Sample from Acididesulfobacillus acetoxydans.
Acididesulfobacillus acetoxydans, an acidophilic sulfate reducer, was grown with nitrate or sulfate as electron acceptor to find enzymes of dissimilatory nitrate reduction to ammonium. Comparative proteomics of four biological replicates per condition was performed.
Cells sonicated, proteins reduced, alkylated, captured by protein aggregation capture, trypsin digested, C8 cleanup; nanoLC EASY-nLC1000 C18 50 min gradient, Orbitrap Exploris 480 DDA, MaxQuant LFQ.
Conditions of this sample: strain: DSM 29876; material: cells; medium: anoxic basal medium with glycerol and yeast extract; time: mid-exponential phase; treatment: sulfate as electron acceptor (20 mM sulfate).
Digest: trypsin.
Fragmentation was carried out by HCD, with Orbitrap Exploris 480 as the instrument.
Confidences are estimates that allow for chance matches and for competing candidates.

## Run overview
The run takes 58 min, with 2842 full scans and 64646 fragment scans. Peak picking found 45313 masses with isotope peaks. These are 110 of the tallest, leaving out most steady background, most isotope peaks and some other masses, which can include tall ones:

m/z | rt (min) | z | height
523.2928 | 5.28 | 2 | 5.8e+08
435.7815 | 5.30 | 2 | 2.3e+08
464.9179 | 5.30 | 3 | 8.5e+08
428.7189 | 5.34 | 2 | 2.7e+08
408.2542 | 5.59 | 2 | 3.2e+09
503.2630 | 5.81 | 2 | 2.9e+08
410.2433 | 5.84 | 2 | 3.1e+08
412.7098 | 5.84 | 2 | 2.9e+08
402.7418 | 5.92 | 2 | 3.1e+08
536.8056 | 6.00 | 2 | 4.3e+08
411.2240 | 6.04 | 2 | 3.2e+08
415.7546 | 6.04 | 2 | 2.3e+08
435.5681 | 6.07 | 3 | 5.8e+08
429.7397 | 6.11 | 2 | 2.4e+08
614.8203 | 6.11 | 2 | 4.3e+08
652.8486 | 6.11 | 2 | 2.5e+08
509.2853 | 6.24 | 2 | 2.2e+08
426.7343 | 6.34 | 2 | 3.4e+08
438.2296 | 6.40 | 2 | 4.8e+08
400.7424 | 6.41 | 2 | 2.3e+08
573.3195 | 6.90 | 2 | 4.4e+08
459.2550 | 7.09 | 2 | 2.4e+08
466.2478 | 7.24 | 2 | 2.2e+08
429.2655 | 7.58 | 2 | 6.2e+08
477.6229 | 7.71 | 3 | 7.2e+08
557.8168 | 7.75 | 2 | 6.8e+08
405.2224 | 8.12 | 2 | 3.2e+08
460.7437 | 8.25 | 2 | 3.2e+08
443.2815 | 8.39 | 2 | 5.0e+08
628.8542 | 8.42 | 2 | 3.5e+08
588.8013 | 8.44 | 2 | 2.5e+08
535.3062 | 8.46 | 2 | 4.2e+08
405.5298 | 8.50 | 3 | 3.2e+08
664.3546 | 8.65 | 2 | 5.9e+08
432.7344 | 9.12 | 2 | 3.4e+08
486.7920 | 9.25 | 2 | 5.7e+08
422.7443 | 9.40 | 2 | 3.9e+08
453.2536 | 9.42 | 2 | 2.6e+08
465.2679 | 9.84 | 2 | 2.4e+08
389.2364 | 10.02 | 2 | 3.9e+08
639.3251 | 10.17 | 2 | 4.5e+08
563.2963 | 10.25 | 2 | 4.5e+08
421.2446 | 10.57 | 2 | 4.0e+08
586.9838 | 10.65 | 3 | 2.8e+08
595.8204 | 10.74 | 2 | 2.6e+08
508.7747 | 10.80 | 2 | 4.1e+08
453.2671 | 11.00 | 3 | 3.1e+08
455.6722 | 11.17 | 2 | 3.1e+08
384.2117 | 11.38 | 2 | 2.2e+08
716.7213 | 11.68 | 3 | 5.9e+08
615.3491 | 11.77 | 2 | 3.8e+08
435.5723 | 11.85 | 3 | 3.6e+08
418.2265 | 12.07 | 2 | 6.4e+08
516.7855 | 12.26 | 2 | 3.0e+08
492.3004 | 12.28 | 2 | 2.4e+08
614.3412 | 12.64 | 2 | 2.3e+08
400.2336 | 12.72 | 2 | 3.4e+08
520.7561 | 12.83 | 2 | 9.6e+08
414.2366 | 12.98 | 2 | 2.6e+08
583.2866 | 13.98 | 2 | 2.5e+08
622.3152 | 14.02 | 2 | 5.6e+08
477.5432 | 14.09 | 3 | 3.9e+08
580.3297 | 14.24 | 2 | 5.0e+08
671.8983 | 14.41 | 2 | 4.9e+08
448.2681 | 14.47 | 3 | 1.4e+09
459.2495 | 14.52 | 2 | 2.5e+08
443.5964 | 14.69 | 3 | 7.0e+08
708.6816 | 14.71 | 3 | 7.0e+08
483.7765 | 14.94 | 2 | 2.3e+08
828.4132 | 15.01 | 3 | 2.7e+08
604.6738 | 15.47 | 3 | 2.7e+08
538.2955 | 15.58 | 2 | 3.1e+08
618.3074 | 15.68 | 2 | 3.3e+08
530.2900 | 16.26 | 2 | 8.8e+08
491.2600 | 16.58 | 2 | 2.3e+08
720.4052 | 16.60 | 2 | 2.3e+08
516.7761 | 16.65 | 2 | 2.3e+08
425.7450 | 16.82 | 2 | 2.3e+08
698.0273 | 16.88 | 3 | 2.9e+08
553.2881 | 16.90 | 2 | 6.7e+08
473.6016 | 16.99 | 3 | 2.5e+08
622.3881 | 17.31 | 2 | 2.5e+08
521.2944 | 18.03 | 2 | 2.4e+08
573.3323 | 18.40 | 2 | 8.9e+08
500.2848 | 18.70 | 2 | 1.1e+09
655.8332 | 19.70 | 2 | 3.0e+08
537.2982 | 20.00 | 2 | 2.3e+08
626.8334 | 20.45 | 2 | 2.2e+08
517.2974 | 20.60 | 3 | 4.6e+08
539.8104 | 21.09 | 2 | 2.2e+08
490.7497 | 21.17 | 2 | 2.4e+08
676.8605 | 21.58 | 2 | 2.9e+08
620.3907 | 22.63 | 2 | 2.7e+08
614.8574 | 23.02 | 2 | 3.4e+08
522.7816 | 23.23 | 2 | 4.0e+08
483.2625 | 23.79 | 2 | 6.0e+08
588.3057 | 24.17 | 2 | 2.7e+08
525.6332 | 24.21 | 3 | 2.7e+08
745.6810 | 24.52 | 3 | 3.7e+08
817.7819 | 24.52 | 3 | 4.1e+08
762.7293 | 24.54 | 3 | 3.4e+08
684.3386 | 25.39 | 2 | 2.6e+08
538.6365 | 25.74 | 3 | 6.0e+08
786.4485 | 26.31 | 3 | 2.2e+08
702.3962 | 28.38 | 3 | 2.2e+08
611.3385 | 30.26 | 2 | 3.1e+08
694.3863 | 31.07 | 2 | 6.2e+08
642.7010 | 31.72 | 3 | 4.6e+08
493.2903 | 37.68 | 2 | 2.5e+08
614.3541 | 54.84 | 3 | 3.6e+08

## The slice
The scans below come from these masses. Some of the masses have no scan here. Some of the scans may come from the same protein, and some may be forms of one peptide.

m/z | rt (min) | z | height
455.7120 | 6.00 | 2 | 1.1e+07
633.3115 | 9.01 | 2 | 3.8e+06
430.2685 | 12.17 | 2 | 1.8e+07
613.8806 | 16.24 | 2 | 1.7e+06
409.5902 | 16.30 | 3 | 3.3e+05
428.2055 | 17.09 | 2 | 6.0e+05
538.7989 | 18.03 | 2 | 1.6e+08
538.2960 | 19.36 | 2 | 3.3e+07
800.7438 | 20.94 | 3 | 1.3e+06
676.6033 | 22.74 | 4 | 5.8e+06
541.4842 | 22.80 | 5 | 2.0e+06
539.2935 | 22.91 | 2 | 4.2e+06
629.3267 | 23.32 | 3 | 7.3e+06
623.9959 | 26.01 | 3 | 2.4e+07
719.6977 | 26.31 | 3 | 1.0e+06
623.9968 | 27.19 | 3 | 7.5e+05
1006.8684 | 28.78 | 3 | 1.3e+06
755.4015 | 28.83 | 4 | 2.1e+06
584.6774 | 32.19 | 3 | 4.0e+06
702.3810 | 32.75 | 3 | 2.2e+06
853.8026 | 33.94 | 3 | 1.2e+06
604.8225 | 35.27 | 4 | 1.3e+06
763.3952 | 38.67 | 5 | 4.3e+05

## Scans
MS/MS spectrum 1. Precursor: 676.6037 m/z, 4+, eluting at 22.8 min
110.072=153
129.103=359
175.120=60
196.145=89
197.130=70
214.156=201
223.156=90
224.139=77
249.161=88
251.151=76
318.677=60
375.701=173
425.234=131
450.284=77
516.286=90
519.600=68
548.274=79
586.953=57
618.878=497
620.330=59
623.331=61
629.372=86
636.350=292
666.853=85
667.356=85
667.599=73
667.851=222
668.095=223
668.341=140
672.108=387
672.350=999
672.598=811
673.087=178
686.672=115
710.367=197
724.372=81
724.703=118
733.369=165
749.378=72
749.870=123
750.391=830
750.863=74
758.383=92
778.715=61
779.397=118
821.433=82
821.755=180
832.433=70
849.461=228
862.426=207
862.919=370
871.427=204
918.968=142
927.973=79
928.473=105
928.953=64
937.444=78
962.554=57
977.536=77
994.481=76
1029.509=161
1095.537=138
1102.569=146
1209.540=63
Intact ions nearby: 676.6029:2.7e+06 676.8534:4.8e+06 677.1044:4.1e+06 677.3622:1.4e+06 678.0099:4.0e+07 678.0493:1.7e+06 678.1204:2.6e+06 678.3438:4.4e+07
Ions assigned: 175.120 is y1, 450.284 is y3, 636.350 is y5, 318.677 is y5^2, 750.391 is y6, 375.701 is y6^2, 849.461 is y7, 425.234 is y7^2, 962.554 is y8, 623.331 is y11^2, 666.853 is y12^2, 710.367 is y13^2, 519.600 is y14^3, 586.953 is y16^3, 937.444 is y17^2, 1029.509 is y19^2, 686.672 is y19^3, 724.372 is y20^3, 778.715 is y21^3, 758.383 is b14^2, 871.427 is b16^2, 927.973 is b17^2, 733.369 is y6-NH3, 832.433 is y7-NH3, 224.139 is b2-H2O, 516.286 is b4-NH3, 629.372 is b5-NH3, 749.378 is b14-H2O^2, 749.870 is b14-NH3^2, 862.426 is b16-H2O^2, 862.919 is b16-NH3^2, 918.968 is b17-H2O^2, 214.156 is a2, 672.108 is prec-H2O^4, 672.350 is prec-NH3^4, 110.072 is Imm-H, 667.356 is y12^2 M+1, 672.598 is prec-NH3^4 M+1, 724.703 is y20^3 M+1, 928.473 is b17^2 M+1
Best hit: QIKYIAIDDSHSSGPELVNGEKFR (confident, 99%)
From: Aldehyde ferredoxin oxidoreductase (DEACI_1412, A0A8S0WN67)

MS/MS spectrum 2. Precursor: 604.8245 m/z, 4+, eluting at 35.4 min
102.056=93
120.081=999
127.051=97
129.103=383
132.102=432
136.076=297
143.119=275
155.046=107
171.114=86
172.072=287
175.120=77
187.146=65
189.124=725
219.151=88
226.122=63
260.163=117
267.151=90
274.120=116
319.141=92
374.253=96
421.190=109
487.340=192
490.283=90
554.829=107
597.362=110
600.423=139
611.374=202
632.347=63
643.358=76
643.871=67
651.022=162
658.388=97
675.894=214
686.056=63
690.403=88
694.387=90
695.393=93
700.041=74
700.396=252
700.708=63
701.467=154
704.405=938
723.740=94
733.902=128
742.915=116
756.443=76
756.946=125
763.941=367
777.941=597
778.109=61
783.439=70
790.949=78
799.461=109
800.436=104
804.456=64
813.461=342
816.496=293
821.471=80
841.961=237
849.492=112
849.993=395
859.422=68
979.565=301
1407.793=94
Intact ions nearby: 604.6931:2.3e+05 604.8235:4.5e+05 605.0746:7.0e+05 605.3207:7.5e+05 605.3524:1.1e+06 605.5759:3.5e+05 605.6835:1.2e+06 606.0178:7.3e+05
Ions assigned: 374.253 is y3, 487.340 is y4, 600.423 is y5, 701.467 is y6, 816.496 is y7, 979.565 is y8, 490.283 is y8^2, 733.902 is y13^2, 651.022 is y18^3, 700.041 is y19^3, 172.072 is b2, 319.141 is b3, 129.103 is y1-H2O, 799.461 is y7-NH3, 155.046 is b2-NH3, 102.056 is Imm-E, 120.081 is Imm-F, 136.076 is Imm-Y
Best hit: GNFFGADKISGETLYDTILARK (probable, 90%)
From: Aldehyde ferredoxin oxidoreductase (DEACI_1412, A0A8S0WN67)

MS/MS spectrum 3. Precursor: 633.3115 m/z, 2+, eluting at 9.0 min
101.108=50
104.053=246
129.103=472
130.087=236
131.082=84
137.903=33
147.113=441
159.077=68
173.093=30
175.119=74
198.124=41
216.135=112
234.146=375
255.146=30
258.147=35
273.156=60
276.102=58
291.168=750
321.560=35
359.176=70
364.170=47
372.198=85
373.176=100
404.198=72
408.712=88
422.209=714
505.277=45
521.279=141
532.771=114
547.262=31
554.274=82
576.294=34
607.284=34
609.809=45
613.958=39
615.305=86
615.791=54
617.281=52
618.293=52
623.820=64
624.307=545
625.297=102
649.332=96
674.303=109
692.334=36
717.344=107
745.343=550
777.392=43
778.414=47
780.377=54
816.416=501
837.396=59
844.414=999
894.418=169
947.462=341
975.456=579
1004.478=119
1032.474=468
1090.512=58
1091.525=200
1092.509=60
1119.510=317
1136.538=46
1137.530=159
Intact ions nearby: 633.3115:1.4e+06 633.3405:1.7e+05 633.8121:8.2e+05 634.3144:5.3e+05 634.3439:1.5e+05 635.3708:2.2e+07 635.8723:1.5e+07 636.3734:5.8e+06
Ions assigned: 147.113 is y1, 234.146 is y2, 291.168 is y3, 422.209 is y4, 521.279 is y5, 649.332 is y7, 780.377 is y8, 837.396 is y9, 894.418 is y10, 554.274 is y12^2, 159.077 is b2, 372.198 is b4, 617.281 is b7, 674.303 is b8, 745.343 is b9, 373.176 is b9^2, 844.414 is b10, 975.456 is b11, 1032.474 is b12, 1119.510 is b13, 129.103 is y1-H2O, 130.087 is y1-NH3, 216.135 is y2-H2O, 273.156 is y3-H2O, 404.198 is y4-H2O, 1090.512 is y12-NH3, 364.170 is b9-H2O^2, 131.082 is a2, 717.344 is a9, 816.416 is a10, 947.462 is a11, 1004.478 is a12, 624.307 is prec-H2O^2, 276.102 is internal-MGS, 359.176 is internal-MGAV, 101.108 is Imm-K, 104.053 is Imm-M
Best hit: SAGRGGMGAVMGSK (confident, 99%)
From: Aldehyde ferredoxin oxidoreductase (DEACI_1412, A0A8S0WN67)

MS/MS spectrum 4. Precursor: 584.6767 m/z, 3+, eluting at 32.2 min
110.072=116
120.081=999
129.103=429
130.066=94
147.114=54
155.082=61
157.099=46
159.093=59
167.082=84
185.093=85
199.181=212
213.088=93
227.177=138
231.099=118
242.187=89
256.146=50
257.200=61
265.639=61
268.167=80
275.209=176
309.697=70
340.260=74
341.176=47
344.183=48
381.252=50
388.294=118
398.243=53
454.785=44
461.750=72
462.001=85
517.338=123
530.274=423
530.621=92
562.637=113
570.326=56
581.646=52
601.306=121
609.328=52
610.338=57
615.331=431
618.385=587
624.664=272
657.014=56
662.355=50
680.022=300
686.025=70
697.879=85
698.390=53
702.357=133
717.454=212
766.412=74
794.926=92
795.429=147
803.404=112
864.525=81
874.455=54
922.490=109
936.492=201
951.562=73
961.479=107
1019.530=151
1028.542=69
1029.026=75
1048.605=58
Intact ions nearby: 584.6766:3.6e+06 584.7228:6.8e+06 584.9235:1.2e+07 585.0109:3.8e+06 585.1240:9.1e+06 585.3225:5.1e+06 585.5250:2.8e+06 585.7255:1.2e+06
Ions assigned: 530.274 is y5, 265.639 is y5^2, 601.306 is y6, 702.357 is y7, 803.404 is y8, 874.455 is y9, 961.479 is y10, 227.177 is b2, 340.260 is b3, 662.355 is y14-H2O^2, 697.879 is y15-H2O^2, 199.181 is a2
Best hit: LILAPGLLSATTAPNSGR (probable, 90%)
From: Aldehyde ferredoxin oxidoreductase (DEACI_1412, A0A8S0WN67)

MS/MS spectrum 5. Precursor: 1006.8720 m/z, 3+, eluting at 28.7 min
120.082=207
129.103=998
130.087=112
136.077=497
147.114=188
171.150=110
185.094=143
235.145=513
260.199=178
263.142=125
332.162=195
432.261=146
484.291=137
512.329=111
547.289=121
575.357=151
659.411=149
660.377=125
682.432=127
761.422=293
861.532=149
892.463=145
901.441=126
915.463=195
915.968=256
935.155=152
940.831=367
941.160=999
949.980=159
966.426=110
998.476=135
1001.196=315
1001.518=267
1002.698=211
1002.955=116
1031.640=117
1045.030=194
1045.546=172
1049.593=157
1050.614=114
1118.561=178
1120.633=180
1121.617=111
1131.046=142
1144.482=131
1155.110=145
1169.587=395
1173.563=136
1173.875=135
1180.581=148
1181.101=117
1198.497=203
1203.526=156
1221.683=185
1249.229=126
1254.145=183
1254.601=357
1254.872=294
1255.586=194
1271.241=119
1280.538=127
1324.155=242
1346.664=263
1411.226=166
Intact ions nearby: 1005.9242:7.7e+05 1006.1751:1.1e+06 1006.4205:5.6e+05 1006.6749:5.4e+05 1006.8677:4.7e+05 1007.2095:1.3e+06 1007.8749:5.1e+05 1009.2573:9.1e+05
Ions assigned: 147.114 is y1, 260.199 is y2, 659.411 is y6, 1049.593 is y10, 1120.633 is y11, 1221.683 is y12, 915.463 is y18^2, 1045.030 is y21^2, 1118.561 is y22^2, 1254.145 is y25^2, 1346.664 is y27^2, 512.329 is b5, 682.432 is b7, 949.980 is b19^2, 1131.046 is b23^2, 1180.581 is b24^2, 129.103 is y1-H2O, 130.087 is y1-NH3, 171.150 is a2, 1001.196 is prec-NH3^3, 120.082 is Imm-F, 136.077 is Imm-Y, 915.968 is y18^2 M+1
Best hit: VVKGQGLTFATSPMGADHTAGYAVTANILK (probable, 90%)
From: Aldehyde ferredoxin oxidoreductase (DEACI_1412, A0A8S0WN67)

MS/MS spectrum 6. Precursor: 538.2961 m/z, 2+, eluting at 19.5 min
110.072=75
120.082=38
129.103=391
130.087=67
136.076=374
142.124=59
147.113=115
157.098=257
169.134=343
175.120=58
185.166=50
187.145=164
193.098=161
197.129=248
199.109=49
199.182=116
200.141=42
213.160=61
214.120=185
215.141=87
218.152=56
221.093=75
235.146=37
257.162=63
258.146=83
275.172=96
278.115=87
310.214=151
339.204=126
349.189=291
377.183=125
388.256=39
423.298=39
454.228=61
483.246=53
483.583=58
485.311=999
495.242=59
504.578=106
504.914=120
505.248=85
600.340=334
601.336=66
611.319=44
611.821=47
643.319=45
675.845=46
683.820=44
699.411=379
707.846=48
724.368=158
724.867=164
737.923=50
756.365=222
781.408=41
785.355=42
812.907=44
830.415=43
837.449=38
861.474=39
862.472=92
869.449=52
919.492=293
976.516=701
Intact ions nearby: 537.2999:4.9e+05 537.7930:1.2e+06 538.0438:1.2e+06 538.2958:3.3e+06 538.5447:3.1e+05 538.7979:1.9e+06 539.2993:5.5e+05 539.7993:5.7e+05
Ions assigned: 147.113 is y1, 275.172 is y2, 388.256 is y3, 485.311 is y4, 600.340 is y5, 699.411 is y6, 862.472 is y7, 919.492 is y8, 976.516 is y9, 157.098 is b2, 214.120 is b3, 377.183 is b4, 130.087 is y1-NH3, 257.162 is y2-H2O, 258.146 is y2-NH3, 129.103 is a2, 349.189 is a4, 193.098 is internal-GY-CO, 221.093 is internal-GY, 278.115 is internal-GGY, 339.204 is internal-PLQ, 136.076 is Imm-Y
Best hit: VGGYVDPLQK (confident, 99%)
From: Aldehyde ferredoxin oxidoreductase (DEACI_1412, A0A8S0WN67)

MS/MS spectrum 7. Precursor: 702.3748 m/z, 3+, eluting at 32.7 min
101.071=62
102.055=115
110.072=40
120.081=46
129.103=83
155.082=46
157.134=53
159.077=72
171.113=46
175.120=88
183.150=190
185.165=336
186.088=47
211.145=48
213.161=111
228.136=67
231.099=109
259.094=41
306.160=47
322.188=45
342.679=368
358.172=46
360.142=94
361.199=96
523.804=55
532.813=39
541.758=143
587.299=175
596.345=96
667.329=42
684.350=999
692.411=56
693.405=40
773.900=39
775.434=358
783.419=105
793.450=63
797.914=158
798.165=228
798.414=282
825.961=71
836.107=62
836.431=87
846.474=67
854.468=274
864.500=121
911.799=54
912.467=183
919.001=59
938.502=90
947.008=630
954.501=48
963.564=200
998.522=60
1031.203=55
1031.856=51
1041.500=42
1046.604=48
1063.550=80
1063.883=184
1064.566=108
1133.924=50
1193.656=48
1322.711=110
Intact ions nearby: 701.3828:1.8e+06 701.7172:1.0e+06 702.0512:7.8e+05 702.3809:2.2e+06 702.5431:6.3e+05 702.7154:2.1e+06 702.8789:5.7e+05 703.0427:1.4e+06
Ions assigned: 175.120 is y1, 361.199 is y2, 587.299 is y4, 684.350 is y5, 342.679 is y5^2, 783.419 is y6, 912.467 is y7, 1041.500 is y8, 228.136 is b2, 692.411 is b6, 793.450 is b7, 864.500 is b8, 963.564 is b9, 532.813 is b10^2, 1193.656 is b11, 1322.711 is b12, 667.329 is y5-NH3, 846.474 is b8-H2O, 1046.604 is b10-H2O, 523.804 is b10-H2O^2, 171.113 is internal-AV, 231.099 is internal-TE, 259.094 is internal-EE, 360.142 is internal-TEE, 102.055 is Imm-E, 110.072 is Imm-H
Best hit: INLTHLTAVTEEVPPEWR (confident, 99%)
From: Aldehyde ferredoxin oxidoreductase (DEACI_1412, A0A8S0WN67)

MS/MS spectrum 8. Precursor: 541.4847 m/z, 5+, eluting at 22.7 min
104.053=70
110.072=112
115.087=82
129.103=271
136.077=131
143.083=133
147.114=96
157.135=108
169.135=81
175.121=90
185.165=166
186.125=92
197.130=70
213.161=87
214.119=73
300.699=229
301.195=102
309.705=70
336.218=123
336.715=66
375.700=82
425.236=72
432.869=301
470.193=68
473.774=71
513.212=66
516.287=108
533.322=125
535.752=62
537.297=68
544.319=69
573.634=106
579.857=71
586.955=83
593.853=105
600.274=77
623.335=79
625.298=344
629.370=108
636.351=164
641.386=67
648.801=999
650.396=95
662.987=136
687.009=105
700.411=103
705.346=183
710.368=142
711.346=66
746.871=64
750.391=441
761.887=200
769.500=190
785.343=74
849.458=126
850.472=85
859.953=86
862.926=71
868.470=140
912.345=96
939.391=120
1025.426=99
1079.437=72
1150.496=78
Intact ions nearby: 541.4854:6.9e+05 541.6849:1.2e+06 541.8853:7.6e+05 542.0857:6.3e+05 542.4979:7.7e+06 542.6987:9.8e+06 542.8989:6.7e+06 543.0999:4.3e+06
The same neutral mass as scan 1, at another charge and at about the same time. The peaks in common include that scan's y5, y6, y6^2, y7, y7^2, y11^2, y13^2 and y16^3.
Ions assigned: 175.121 is y1, 636.351 is y5, 750.391 is y6, 375.700 is y6^2, 849.458 is y7, 425.236 is y7^2, 623.335 is y11^2, 710.368 is y13^2, 586.955 is y16^3, 625.298 is y17^3, 662.987 is y18^3, 537.297 is y9-H2O^2, 516.287 is b4-NH3, 629.370 is b5-NH3, 700.411 is b6-NH3, 862.926 is b16-NH3^2, 110.072 is Imm-H, 136.077 is Imm-Y
Best hit: QIKYIAIDDSHSSGPELVNGEKFR (probable, 90%)
From: Aldehyde ferredoxin oxidoreductase (DEACI_1412, A0A8S0WN67)

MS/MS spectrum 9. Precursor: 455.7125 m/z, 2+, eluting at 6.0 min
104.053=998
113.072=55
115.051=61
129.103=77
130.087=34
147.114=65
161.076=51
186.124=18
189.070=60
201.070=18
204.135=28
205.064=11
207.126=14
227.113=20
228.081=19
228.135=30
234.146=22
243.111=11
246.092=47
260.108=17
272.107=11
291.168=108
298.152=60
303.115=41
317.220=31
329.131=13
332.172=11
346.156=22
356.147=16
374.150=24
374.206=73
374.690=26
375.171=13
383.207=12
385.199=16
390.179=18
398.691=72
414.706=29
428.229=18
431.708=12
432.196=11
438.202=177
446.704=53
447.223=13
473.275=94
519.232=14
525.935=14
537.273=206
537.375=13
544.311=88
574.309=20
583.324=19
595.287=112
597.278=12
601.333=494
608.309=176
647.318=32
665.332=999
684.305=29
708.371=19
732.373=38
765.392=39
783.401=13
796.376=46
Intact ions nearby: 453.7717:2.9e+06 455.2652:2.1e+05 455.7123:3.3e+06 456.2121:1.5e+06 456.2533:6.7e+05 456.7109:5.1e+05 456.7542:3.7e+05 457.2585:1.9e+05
Compared with scan 3, the neutral mass is about 355.20 Da lighter. Shared peaks include scan 3's y1, y2 and y3.
Ions assigned: 147.114 is y1, 234.146 is y2, 291.168 is y3, 438.202 is y4, 537.273 is y5, 608.309 is y6, 665.332 is y7, 796.376 is y8, 398.691 is y8^2, 115.051 is b2, 246.092 is b3, 303.115 is b4, 374.150 is b5, 129.103 is y1-H2O, 130.087 is y1-NH3, 374.206 is y4-CH4SO, 473.275 is y5-CH4SO, 544.311 is y6-CH4SO, 601.333 is y7-CH4SO, 647.318 is y7-H2O, 732.373 is y8-CH4SO, 390.179 is y8-NH3^2, 228.081 is b3-H2O, 346.156 is a5, 446.704 is prec-H2O^2, 161.076 is internal-GM-CO, 189.070 is internal-GM, 205.064 is internal-M(+15.99)G, 228.135 is internal-GAV, 260.108 is internal-MGA, 375.171 is internal-GAVM(+15.99), 104.053 is Imm-M
Best hit: GGMGAVM(+15.99)GSK (confident, 99%)
From: Aldehyde ferredoxin oxidoreductase (DEACI_1412, A0A8S0WN67)

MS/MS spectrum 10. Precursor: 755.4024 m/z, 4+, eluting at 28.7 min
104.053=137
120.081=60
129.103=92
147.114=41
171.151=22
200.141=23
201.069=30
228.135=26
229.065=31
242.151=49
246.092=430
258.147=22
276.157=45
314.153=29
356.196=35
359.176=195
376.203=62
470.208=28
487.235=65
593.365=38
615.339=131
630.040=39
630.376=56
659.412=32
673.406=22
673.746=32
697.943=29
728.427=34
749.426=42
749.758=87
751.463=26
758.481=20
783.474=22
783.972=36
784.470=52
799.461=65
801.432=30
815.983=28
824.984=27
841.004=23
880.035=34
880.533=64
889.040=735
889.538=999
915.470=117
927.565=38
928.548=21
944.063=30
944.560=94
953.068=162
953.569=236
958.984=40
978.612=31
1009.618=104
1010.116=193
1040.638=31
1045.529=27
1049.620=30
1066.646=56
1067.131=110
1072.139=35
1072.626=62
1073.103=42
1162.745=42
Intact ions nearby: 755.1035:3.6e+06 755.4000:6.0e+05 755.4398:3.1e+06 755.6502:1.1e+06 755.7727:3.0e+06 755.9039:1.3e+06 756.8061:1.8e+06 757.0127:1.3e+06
The same neutral mass as scan 5, in a different charge state and at about the same time. Recurring here: that scan's y1, y6 and y18^2.
Ions assigned: 147.114 is y1, 659.412 is y6, 758.481 is y7, 915.470 is y18^2, 958.984 is y19^2, 783.474 is b8, 129.103 is y1-H2O, 171.151 is a2, 104.053 is Imm-M, 120.081 is Imm-F
Best hit: VVKGQGLTFATSPMGADHTAGYAVTANILK (probable, 90%)
From: Aldehyde ferredoxin oxidoreductase (DEACI_1412, A0A8S0WN67)
Further peaks fit a co-eluting peptide: MNIQPLGDRVVIKALPLEEK/3 at m/z 755.10, with 246.092 is b2, 276.157 is y2, 359.176 is b3, 487.235 is b4, 615.339 is y5, 728.427 is y6, 799.461 is y7, 1040.638 is y9

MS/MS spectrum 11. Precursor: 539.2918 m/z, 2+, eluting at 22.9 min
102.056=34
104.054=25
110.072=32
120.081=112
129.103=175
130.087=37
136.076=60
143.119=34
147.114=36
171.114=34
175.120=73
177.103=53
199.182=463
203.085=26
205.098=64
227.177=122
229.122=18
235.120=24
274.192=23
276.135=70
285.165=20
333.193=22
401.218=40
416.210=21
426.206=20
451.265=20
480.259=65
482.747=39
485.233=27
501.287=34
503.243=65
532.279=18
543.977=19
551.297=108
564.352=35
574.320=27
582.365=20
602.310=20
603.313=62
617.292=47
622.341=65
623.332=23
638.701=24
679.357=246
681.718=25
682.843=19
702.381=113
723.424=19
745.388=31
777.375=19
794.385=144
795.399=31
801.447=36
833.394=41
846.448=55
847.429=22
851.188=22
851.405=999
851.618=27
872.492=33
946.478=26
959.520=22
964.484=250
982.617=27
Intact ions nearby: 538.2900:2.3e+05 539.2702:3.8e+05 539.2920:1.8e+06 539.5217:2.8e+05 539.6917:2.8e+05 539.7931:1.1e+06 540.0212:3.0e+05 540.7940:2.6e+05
Ions assigned: 175.120 is y1, 333.193 is y3, 480.259 is y4, 551.297 is y5, 622.341 is y6, 679.357 is y7, 794.385 is y8, 851.405 is y9, 426.206 is y9^2, 964.484 is y10, 482.747 is y10^2, 227.177 is b2, 745.388 is b8, 846.448 is b9, 833.394 is y9-H2O, 946.478 is y10-H2O, 199.182 is a2, 143.119 is internal-LG-CO, 171.114 is internal-LG, 120.081 is Imm-F
Best hit: ILGN(+0.98)GAAFTGR (confident, 99%)
From: Aldehyde ferredoxin oxidoreductase (DEACI_1412, A0A8S0WN67)

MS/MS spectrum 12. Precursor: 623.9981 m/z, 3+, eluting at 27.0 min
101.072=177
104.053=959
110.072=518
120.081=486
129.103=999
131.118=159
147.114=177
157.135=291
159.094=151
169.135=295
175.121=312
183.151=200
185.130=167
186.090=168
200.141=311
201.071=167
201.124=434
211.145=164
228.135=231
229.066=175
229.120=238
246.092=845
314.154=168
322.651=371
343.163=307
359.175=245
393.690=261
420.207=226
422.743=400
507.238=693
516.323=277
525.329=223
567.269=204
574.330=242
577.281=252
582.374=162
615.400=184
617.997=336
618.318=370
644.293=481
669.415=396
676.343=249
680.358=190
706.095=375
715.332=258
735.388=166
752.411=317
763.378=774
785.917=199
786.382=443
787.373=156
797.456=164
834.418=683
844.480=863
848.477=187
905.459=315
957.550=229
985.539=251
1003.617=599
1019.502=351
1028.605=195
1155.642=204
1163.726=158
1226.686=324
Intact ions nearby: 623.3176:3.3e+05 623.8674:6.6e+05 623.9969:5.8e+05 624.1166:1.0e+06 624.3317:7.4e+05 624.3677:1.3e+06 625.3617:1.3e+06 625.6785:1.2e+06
Ions assigned: 175.121 is y1, 420.207 is y4, 507.238 is y5, 644.293 is y6, 322.651 is y6^2, 715.332 is y7, 786.382 is y8, 393.690 is y8^2, 797.456 is b7, 985.539 is b9, 1155.642 is b11, 1226.686 is b12, 617.997 is prec-H2O^3, 618.318 is prec-NH3^3, 246.092 is internal-GMG, 104.053 is Imm-M, 110.072 is Imm-H
Best hit: GLLERIDTSVAAHSGMGR (probable, 90%)
From: Dinitrogenase iron-molybdenum cofactor (DEACI_4120, A0A8S0Y0M5)
Further peaks fit a co-eluting peptide: DLNAASVEAAMR/2 at m/z 624.31, with 229.120 is b2, 343.163 is b3, 577.281 is y5, 763.378 is y7, 834.418 is y8, 905.459 is y9, 1019.502 is y10

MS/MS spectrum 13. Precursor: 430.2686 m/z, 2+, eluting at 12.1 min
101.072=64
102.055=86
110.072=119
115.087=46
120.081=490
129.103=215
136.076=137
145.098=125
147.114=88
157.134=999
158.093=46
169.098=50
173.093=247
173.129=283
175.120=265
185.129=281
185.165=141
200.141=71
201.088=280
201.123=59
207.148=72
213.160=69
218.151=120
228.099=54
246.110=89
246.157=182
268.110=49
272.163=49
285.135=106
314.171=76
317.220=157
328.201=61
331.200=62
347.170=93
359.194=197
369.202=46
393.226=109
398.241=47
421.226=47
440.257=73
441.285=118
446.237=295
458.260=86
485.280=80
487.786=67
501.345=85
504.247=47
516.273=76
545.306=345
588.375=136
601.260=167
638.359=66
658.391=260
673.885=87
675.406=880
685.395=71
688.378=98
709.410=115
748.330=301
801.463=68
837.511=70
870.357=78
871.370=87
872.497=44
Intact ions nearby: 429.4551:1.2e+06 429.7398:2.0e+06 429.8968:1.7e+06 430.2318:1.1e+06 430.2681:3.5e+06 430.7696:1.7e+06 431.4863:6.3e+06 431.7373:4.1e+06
Ions assigned: 147.114 is y1, 218.151 is y2, 317.220 is y3, 501.345 is y5, 588.375 is y6, 675.406 is y7, 185.129 is b2, 272.163 is b3, 359.194 is b4, 129.103 is y1-H2O, 200.141 is y2-H2O, 201.123 is y2-NH3, 157.134 is a2, 331.200 is a4, 228.099 is internal-SSA-H2O, 246.110 is internal-SSA
Best hit: ALSSAIVAK (confident, 99%)
From: Aldehyde ferredoxin oxidoreductase (DEACI_1412, A0A8S0WN67)
Further peaks fit a co-eluting peptide: AEIVVGDR/2 at m/z 429.74, with 175.120 is y1, 201.088 is b2, 314.171 is b3, 347.170 is y3, 446.237 is y4, 545.306 is y5, 658.391 is y6

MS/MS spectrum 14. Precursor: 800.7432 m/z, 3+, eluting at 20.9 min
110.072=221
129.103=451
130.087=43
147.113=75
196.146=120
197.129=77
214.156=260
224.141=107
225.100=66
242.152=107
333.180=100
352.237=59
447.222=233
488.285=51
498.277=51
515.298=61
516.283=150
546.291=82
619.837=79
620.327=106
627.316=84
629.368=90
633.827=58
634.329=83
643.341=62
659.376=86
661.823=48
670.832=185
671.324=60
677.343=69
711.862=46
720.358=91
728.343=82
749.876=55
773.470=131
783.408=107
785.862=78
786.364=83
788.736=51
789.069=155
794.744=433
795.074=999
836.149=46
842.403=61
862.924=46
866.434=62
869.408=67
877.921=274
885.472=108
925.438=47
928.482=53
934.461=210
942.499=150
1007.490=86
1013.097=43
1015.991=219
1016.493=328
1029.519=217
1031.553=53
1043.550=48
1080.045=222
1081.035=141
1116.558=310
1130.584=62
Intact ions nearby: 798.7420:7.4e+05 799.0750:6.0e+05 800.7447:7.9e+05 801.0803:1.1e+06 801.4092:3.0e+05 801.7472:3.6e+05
Compared with scan 1, the neutral mass is about 303.18 Da lighter. Moved by the same mass, divided by the ion's charge: that scan's y5 to 333.180 (y3 here), y6 to 447.222 (y4 here), y7 to 546.291 (y5 here), y8 to 659.376 (y6 here), y17^2 to 785.862 (y15^2 here).
Ions assigned: 147.113 is y1, 333.180 is y3, 447.222 is y4, 546.291 is y5, 659.376 is y6, 885.472 is y8, 942.499 is y9, 1029.519 is y10, 1116.558 is y11, 627.316 is y12^2, 670.832 is y13^2, 728.343 is y14^2, 785.862 is y15^2, 842.403 is y16^2, 877.921 is y17^2, 934.461 is y18^2, 1015.991 is y19^2, 1080.045 is y20^2, 720.358 is y20^3, 242.152 is b2, 129.103 is y1-H2O, 130.087 is y1-NH3, 661.823 is y13-H2O^2, 869.408 is y17-NH3^2, 1007.490 is y19-NH3^2, 224.141 is b2-H2O, 352.237 is b3-H2O, 515.298 is b4-H2O, 516.283 is b4-NH3, 629.368 is b5-NH3, 1043.550 is b9-NH3, 1130.584 is b10-NH3, 633.827 is b11-H2O^2, 634.329 is b11-NH3^2, 677.343 is b12-H2O^2, 749.876 is b14-NH3^2, 862.924 is b16-NH3^2, 214.156 is a2, 794.744 is prec-H2O^3, 795.074 is prec-NH3^3, 225.100 is internal-SH, 110.072 is Imm-H, 786.364 is y15^2 M+1, 1016.493 is y19^2 M+1
Best hit: QIKYIAIDDSHSSGPELVNGEK (confident, 99%)
From: Aldehyde ferredoxin oxidoreductase (DEACI_1412, A0A8S0WN67)

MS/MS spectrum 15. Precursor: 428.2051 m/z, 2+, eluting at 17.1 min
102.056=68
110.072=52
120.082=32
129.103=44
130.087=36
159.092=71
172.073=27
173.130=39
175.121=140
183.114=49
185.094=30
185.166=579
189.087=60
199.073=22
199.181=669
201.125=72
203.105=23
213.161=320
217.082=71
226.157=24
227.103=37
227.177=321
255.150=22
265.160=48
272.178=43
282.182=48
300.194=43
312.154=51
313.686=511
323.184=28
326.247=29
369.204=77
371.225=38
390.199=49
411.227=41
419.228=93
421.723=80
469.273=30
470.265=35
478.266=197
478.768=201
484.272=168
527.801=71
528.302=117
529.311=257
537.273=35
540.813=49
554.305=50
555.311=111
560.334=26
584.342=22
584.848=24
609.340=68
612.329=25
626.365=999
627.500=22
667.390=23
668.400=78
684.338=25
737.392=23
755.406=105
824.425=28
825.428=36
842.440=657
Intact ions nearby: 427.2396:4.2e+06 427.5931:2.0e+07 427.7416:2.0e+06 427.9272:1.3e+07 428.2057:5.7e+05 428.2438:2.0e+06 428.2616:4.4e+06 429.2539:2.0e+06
Ions assigned: 390.199 is y4, 537.273 is y5, 684.338 is y6, 172.073 is b2, 129.103 is y1-H2O, 130.087 is y1-NH3, 120.082 is Imm-F
Best hit: GNFFGADK (probable, 90%)
From: Aldehyde ferredoxin oxidoreductase (DEACI_1412, A0A8S0WN67)
Further peaks fit a co-eluting peptide: LLVLSEPPKER/3 at m/z 427.59, with 175.121 is y1, 227.177 is b2, 326.247 is b3, 529.311 is y4, 626.365 is y5, 755.406 is y6, 842.440 is y7

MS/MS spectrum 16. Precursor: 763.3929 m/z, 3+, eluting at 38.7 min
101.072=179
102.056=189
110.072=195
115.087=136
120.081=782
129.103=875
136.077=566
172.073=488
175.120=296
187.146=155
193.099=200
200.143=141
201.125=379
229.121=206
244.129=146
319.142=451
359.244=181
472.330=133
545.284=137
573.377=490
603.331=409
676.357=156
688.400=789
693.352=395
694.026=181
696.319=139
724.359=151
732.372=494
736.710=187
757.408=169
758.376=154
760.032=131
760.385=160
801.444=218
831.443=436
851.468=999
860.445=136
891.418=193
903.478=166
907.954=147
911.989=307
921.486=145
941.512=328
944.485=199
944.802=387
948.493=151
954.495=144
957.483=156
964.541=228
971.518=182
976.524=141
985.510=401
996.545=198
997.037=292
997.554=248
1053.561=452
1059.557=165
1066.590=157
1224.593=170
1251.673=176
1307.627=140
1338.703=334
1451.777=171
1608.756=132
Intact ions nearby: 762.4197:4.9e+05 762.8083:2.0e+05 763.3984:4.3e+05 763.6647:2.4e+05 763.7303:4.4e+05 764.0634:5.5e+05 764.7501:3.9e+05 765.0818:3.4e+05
Relative to scan 2, this peptide measures about 128.11 Da lighter. Shared peaks include that scan's b2 and b3. Moved by the same mass: that scan's y7 to 688.400 (y6 here), y8 to 851.468 (y7 here).
Ions assigned: 175.120 is y1, 359.244 is y3, 472.330 is y4, 573.377 is y5, 688.400 is y6, 851.468 is y7, 964.541 is y8, 1251.673 is y11, 1338.703 is y12, 1451.777 is y13, 911.989 is y17^2, 985.510 is y18^2, 172.073 is b2, 319.142 is b3, 903.478 is y17-NH3^2, 976.524 is y18-H2O^2, 201.125 is internal-IS, 244.129 is internal-DK, 102.056 is Imm-E, 120.081 is Imm-F, 136.077 is Imm-Y
Best hit: GNFFGADKISGETLYDTILAR (confident, 99%)
From: Aldehyde ferredoxin oxidoreductase (DEACI_1412, A0A8S0WN67)

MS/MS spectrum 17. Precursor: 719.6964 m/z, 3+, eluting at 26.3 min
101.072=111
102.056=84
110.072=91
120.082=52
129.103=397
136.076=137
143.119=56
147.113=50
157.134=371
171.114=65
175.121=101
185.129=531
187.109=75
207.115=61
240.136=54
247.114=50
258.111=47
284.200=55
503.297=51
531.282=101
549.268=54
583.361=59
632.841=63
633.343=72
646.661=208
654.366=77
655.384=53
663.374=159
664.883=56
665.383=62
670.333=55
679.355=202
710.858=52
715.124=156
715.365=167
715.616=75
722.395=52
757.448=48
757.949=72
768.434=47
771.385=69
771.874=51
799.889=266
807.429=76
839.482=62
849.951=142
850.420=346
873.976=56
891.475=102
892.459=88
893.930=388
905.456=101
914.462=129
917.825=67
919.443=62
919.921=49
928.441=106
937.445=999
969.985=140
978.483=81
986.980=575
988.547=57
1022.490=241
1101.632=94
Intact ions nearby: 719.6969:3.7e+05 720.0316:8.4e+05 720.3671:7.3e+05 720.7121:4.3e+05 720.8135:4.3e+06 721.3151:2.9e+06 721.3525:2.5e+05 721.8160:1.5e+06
Ions assigned: 175.121 is y1, 663.374 is y5, 549.268 is y9^2, 670.333 is y11^2, 771.385 is y13^2, 799.889 is y14^2, 850.420 is y15^2, 893.930 is y16^2, 937.445 is y17^2, 986.980 is y18^2, 1022.490 is y19^2, 185.129 is b2, 284.200 is b3, 928.441 is y17-H2O^2, 978.483 is y18-NH3^2, 157.134 is a2, 143.119 is internal-AV-CO, 171.114 is internal-AV, 187.109 is internal-VS, 101.072 is Imm-Q, 102.056 is Imm-E, 120.082 is Imm-F
Best hit: IAVSSTGTTLESTMDQRFGR (confident, 99%)
From: Dinitrogenase iron-molybdenum cofactor (DEACI_4120, A0A8S0Y0M5)

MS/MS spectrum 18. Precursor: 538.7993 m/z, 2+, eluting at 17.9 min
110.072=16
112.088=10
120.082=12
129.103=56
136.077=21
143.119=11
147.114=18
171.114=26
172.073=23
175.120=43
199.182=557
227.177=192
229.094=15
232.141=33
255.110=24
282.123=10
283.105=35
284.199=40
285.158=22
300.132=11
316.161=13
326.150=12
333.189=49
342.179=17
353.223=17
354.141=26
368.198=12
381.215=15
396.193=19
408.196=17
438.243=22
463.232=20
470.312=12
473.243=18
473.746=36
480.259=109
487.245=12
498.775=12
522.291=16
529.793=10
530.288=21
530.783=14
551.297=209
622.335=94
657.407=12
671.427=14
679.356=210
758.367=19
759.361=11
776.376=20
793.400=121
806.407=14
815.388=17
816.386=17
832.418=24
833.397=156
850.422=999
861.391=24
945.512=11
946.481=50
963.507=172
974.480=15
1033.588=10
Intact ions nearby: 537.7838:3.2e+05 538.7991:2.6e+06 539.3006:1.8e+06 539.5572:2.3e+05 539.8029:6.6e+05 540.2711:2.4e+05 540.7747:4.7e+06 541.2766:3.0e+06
Compared with scan 11, this peptide measures about 0.98 Da lighter. Shared peaks include scan 11's b2, y1, y3, y4, y5, y6 and y7. Moved by the same mass: that scan's y8 to 793.400, y9 to 850.422, y10 to 963.507.
Ions assigned: 175.120 is y1, 232.141 is y2, 333.189 is y3, 480.259 is y4, 551.297 is y5, 622.335 is y6, 679.356 is y7, 793.400 is y8, 850.422 is y9, 963.507 is y10, 227.177 is b2, 284.199 is b3, 316.161 is y3-NH3, 463.232 is y4-NH3, 776.376 is y8-NH3, 832.418 is y9-H2O, 833.397 is y9-NH3, 946.481 is y10-NH3, 473.746 is y10-NH3^2, 381.215 is b4-NH3, 199.182 is a2, 529.793 is prec-H2O^2, 530.288 is prec-NH3^2, 143.119 is internal-LG-CO, 171.114 is internal-LG, 172.073 is internal-GN, 229.094 is internal-GNG, 285.158 is internal-LGN, 300.132 is internal-GNGA, 342.179 is internal-LGNG, 112.088 is Imm-R-NH3, 120.082 is Imm-F
Best hit: ILGNGAAFTGR (confident, 99%)
From: Aldehyde ferredoxin oxidoreductase (DEACI_1412, A0A8S0WN67)

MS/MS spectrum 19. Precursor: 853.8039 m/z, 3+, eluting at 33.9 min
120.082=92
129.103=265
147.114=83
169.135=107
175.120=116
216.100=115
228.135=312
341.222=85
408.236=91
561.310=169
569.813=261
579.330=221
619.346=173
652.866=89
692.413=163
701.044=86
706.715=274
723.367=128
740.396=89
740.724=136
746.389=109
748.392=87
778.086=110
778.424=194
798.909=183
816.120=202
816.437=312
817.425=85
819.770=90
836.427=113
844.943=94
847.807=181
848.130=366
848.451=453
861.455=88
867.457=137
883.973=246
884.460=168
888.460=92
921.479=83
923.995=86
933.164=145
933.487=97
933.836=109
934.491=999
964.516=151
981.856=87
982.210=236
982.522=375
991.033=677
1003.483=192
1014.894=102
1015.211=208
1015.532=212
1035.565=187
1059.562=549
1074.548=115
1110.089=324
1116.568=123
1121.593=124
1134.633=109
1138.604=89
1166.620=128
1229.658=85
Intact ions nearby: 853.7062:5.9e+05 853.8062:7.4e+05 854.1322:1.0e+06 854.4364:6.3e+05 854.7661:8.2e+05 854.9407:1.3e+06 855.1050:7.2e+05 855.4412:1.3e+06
Relative to scan 7, the neutral mass is about 454.29 Da heavier. Recurring here: that scan's b2, b6 and y1. Moved by the same mass, divided by the ion's charge: scan 7's y5^2 to 569.813 (y10^2 here).
Ions assigned: 175.120 is y1, 408.236 is y7^2, 1138.604 is y10, 569.813 is y10^2, 619.346 is y11^2, 748.392 is y13^2, 798.909 is y14^2, 848.451 is y15^2, 883.973 is y16^2, 934.491 is y17^2, 991.033 is y18^2, 1059.562 is y19^2, 1110.089 is y20^2, 740.396 is y20^3, 1166.620 is y21^2, 778.086 is y21^3, 228.135 is b2, 341.222 is b3, 579.330 is b5, 692.413 is b6, 1121.593 is y10-NH3, 982.522 is y18-NH3^2, 561.310 is b5-H2O, 848.130 is prec-NH3^3, 740.724 is y20^3 M+1, 778.424 is y21^3 M+1
Best hit: INLTHLTAVTEEVPPEWRALGGR (confident, 99%)
From: Aldehyde ferredoxin oxidoreductase (DEACI_1412, A0A8S0WN67)
Further peaks fit a co-eluting peptide: SEKTMQEKLAGELLDAANNAGGSVK/3 at m/z 854.44, with 147.114 is y1, 817.425 is y9, 888.460 is y10, 1003.483 is y11, 1116.568 is y12, 1229.658 is y13

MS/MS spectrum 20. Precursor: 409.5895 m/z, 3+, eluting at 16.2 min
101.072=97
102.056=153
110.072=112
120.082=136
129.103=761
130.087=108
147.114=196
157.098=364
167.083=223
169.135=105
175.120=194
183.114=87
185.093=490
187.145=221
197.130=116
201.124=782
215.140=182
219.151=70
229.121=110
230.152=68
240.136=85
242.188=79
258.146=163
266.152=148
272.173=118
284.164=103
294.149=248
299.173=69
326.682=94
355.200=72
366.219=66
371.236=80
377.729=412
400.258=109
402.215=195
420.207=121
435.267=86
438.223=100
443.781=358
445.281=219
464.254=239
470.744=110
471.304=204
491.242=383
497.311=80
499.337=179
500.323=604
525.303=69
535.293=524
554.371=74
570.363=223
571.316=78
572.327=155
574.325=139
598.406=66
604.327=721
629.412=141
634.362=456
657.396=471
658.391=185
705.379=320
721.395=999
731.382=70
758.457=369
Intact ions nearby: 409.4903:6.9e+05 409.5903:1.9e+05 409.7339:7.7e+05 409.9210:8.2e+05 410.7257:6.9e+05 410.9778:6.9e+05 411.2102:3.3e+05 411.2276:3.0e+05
Ions assigned: 147.114 is y1, 445.281 is y4, 574.325 is y5, 242.188 is b2, 554.371 is b5, 129.103 is y1-H2O, 130.087 is y1-NH3, 258.146 is y2-NH3, 371.236 is y3-NH3, 169.135 is b3-H2O^2, 101.072 is Imm-Q, 102.056 is Imm-E
Best hit: KLIAQVEGLQK (probable, 90%)
From: TPR repeat region circular profile (DEACI_0401, A0A8S0WL19)

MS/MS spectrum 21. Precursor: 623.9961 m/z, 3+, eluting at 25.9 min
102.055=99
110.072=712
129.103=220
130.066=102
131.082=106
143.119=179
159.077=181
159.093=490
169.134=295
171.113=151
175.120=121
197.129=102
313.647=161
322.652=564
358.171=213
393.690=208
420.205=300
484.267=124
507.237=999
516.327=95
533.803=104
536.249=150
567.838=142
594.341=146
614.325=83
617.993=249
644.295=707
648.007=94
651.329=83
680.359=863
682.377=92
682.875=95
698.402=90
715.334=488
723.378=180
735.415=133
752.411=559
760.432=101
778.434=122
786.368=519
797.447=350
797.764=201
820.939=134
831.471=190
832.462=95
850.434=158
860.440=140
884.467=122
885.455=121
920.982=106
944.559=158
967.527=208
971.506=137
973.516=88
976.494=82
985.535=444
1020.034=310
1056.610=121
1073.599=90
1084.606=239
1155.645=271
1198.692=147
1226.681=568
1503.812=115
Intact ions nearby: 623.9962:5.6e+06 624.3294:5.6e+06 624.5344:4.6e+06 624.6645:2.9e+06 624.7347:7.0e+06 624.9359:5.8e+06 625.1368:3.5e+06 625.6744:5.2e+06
The same precursor as scan 12. The peaks in common include scan 12's y1, y4, y5, y6, y6^2, y7, y8 and y8^2.
Ions assigned: 175.120 is y1, 420.205 is y4, 507.237 is y5, 644.295 is y6, 322.652 is y6^2, 715.334 is y7, 358.171 is y7^2, 786.368 is y8, 393.690 is y8^2, 850.434 is y16^2, 171.113 is b2, 985.535 is b9, 1084.606 is b10, 1155.645 is b11, 1226.681 is b12, 682.377 is b13^2, 313.647 is y6-H2O^2, 967.527 is b9-H2O, 484.267 is b9-H2O^2, 533.803 is b10-H2O^2, 143.119 is a2, 1056.610 is a10, 1198.692 is a12, 617.993 is prec-H2O^3, 102.055 is Imm-E, 110.072 is Imm-H, 682.875 is b13^2 M+1
Best hit: GLLERIDTSVAAHSGMGR (confident, 99%)
From: Dinitrogenase iron-molybdenum cofactor (DEACI_4120, A0A8S0Y0M5)
Further peaks fit a co-eluting peptide: TGEAGRLFGSVTNKEIADTLKQR/4 at m/z 623.59, with 159.077 is b2, 760.432 is y6, 831.471 is y7, 944.559 is y8, 976.494 is b10, 1073.599 is y9

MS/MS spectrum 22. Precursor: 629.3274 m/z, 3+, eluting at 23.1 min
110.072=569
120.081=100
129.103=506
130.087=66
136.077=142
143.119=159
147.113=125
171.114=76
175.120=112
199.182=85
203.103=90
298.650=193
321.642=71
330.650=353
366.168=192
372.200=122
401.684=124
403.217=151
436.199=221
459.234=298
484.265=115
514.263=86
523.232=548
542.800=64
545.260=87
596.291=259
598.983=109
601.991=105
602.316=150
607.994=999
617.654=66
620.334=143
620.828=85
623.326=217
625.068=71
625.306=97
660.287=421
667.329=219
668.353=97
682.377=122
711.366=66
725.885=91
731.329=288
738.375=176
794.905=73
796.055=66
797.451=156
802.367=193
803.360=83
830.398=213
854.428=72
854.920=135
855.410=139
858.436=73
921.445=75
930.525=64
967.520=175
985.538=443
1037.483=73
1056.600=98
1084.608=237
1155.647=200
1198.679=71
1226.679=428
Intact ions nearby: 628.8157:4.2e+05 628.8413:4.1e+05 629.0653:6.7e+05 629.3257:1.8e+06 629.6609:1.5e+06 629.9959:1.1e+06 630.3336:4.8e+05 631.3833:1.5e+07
Relative to scan 12, the neutral mass is about 15.99 Da heavier. Recurring here: that scan's b7, b9, b11, b12 and y1. Shifted by that mass, divided by the ion's charge: that scan's y4 to 436.199, y5 to 523.232, y6 to 660.287, y6^2 to 330.650, y7 to 731.329.
Ions assigned: 175.120 is y1, 436.199 is y4, 523.232 is y5, 660.287 is y6, 330.650 is y6^2, 731.329 is y7, 366.168 is y7^2, 802.367 is y8, 401.684 is y8^2, 545.260 is y11^2, 858.436 is y16^2, 171.114 is b2, 797.451 is b7, 985.538 is b9, 1084.608 is b10, 542.800 is b10^2, 1155.647 is b11, 1226.679 is b12, 682.377 is b13^2, 725.885 is b14^2, 372.200 is y4-CH4SO, 459.234 is y5-CH4SO, 596.291 is y6-CH4SO, 298.650 is y6-CH4SO^2, 321.642 is y6-H2O^2, 667.329 is y7-CH4SO, 967.520 is b9-H2O, 484.265 is b9-H2O^2, 143.119 is a2, 1198.679 is a12, 607.994 is prec-CH4SO^3, 623.326 is prec-H2O^3, 514.263 is internal-ERID, 110.072 is Imm-H
Best hit: GLLERIDTSVAAHSGM(+15.99)GR (confident, 99%)
From: Dinitrogenase iron-molybdenum cofactor (DEACI_4120, A0A8S0Y0M5)

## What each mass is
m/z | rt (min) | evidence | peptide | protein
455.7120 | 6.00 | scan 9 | GGMGAVM(+15.99)GSK | Aldehyde ferredoxin oxidoreductase (A0A8S0WN67)
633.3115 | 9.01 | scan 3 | SAGRGGMGAVMGSK | Aldehyde ferredoxin oxidoreductase (A0A8S0WN67)
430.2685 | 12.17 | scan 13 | ALSSAIVAK | Aldehyde ferredoxin oxidoreductase (A0A8S0WN67)
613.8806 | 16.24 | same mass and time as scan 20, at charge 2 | KLIAQVEGLQK | TPR repeat region circular profile (A0A8S0WL19)
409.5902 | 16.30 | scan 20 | KLIAQVEGLQK | TPR repeat region circular profile (A0A8S0WL19)
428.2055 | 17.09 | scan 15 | GNFFGADK | Aldehyde ferredoxin oxidoreductase (A0A8S0WN67)
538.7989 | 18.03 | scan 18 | ILGNGAAFTGR | Aldehyde ferredoxin oxidoreductase (A0A8S0WN67)
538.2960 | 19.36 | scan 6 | VGGYVDPLQK | Aldehyde ferredoxin oxidoreductase (A0A8S0WN67)
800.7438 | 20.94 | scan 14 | QIKYIAIDDSHSSGPELVNGEK | Aldehyde ferredoxin oxidoreductase (A0A8S0WN67)
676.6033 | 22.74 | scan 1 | QIKYIAIDDSHSSGPELVNGEKFR | Aldehyde ferredoxin oxidoreductase (A0A8S0WN67)
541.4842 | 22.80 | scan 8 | QIKYIAIDDSHSSGPELVNGEKFR | Aldehyde ferredoxin oxidoreductase (A0A8S0WN67)
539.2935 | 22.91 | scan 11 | ILGN(+0.98)GAAFTGR | Aldehyde ferredoxin oxidoreductase (A0A8S0WN67)
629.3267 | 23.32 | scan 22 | GLLERIDTSVAAHSGM(+15.99)GR | Dinitrogenase iron-molybdenum cofactor (A0A8S0Y0M5)
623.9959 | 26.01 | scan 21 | GLLERIDTSVAAHSGMGR | Dinitrogenase iron-molybdenum cofactor (A0A8S0Y0M5)
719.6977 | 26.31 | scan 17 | IAVSSTGTTLESTMDQRFGR | Dinitrogenase iron-molybdenum cofactor (A0A8S0Y0M5)
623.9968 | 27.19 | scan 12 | GLLERIDTSVAAHSGMGR | Dinitrogenase iron-molybdenum cofactor (A0A8S0Y0M5)
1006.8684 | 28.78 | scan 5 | VVKGQGLTFATSPMGADHTAGYAVTANILK | Aldehyde ferredoxin oxidoreductase (A0A8S0WN67)
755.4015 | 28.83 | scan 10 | VVKGQGLTFATSPMGADHTAGYAVTANILK | Aldehyde ferredoxin oxidoreductase (A0A8S0WN67)
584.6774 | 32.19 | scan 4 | LILAPGLLSATTAPNSGR | Aldehyde ferredoxin oxidoreductase (A0A8S0WN67)
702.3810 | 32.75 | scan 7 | INLTHLTAVTEEVPPEWR | Aldehyde ferredoxin oxidoreductase (A0A8S0WN67)
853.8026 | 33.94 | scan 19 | INLTHLTAVTEEVPPEWRALGGR | Aldehyde ferredoxin oxidoreductase (A0A8S0WN67)
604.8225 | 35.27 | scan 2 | GNFFGADKISGETLYDTILARK | Aldehyde ferredoxin oxidoreductase (A0A8S0WN67)
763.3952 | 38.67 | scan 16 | GNFFGADKISGETLYDTILAR | Aldehyde ferredoxin oxidoreductase (A0A8S0WN67)

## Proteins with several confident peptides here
- Scans 1, 2, 3, 4, 5, 6, 7, 8, 9, 10, 11, 13, 14, 15, 16, 18 and 19: 14 peptides of Aldehyde ferredoxin oxidoreductase (DEACI_1412, A0A8S0WN67). These scans cover residues 6-37, 52-69, 181-218, 264-285, 390-400 and 422-461 of its 573 residues.
- Scans 12, 17, 21 and 22: 2 peptides of Dinitrogenase iron-molybdenum cofactor (DEACI_4120, A0A8S0Y0M5). These scans cover residues 3-22 and 104-121 of its 121 residues.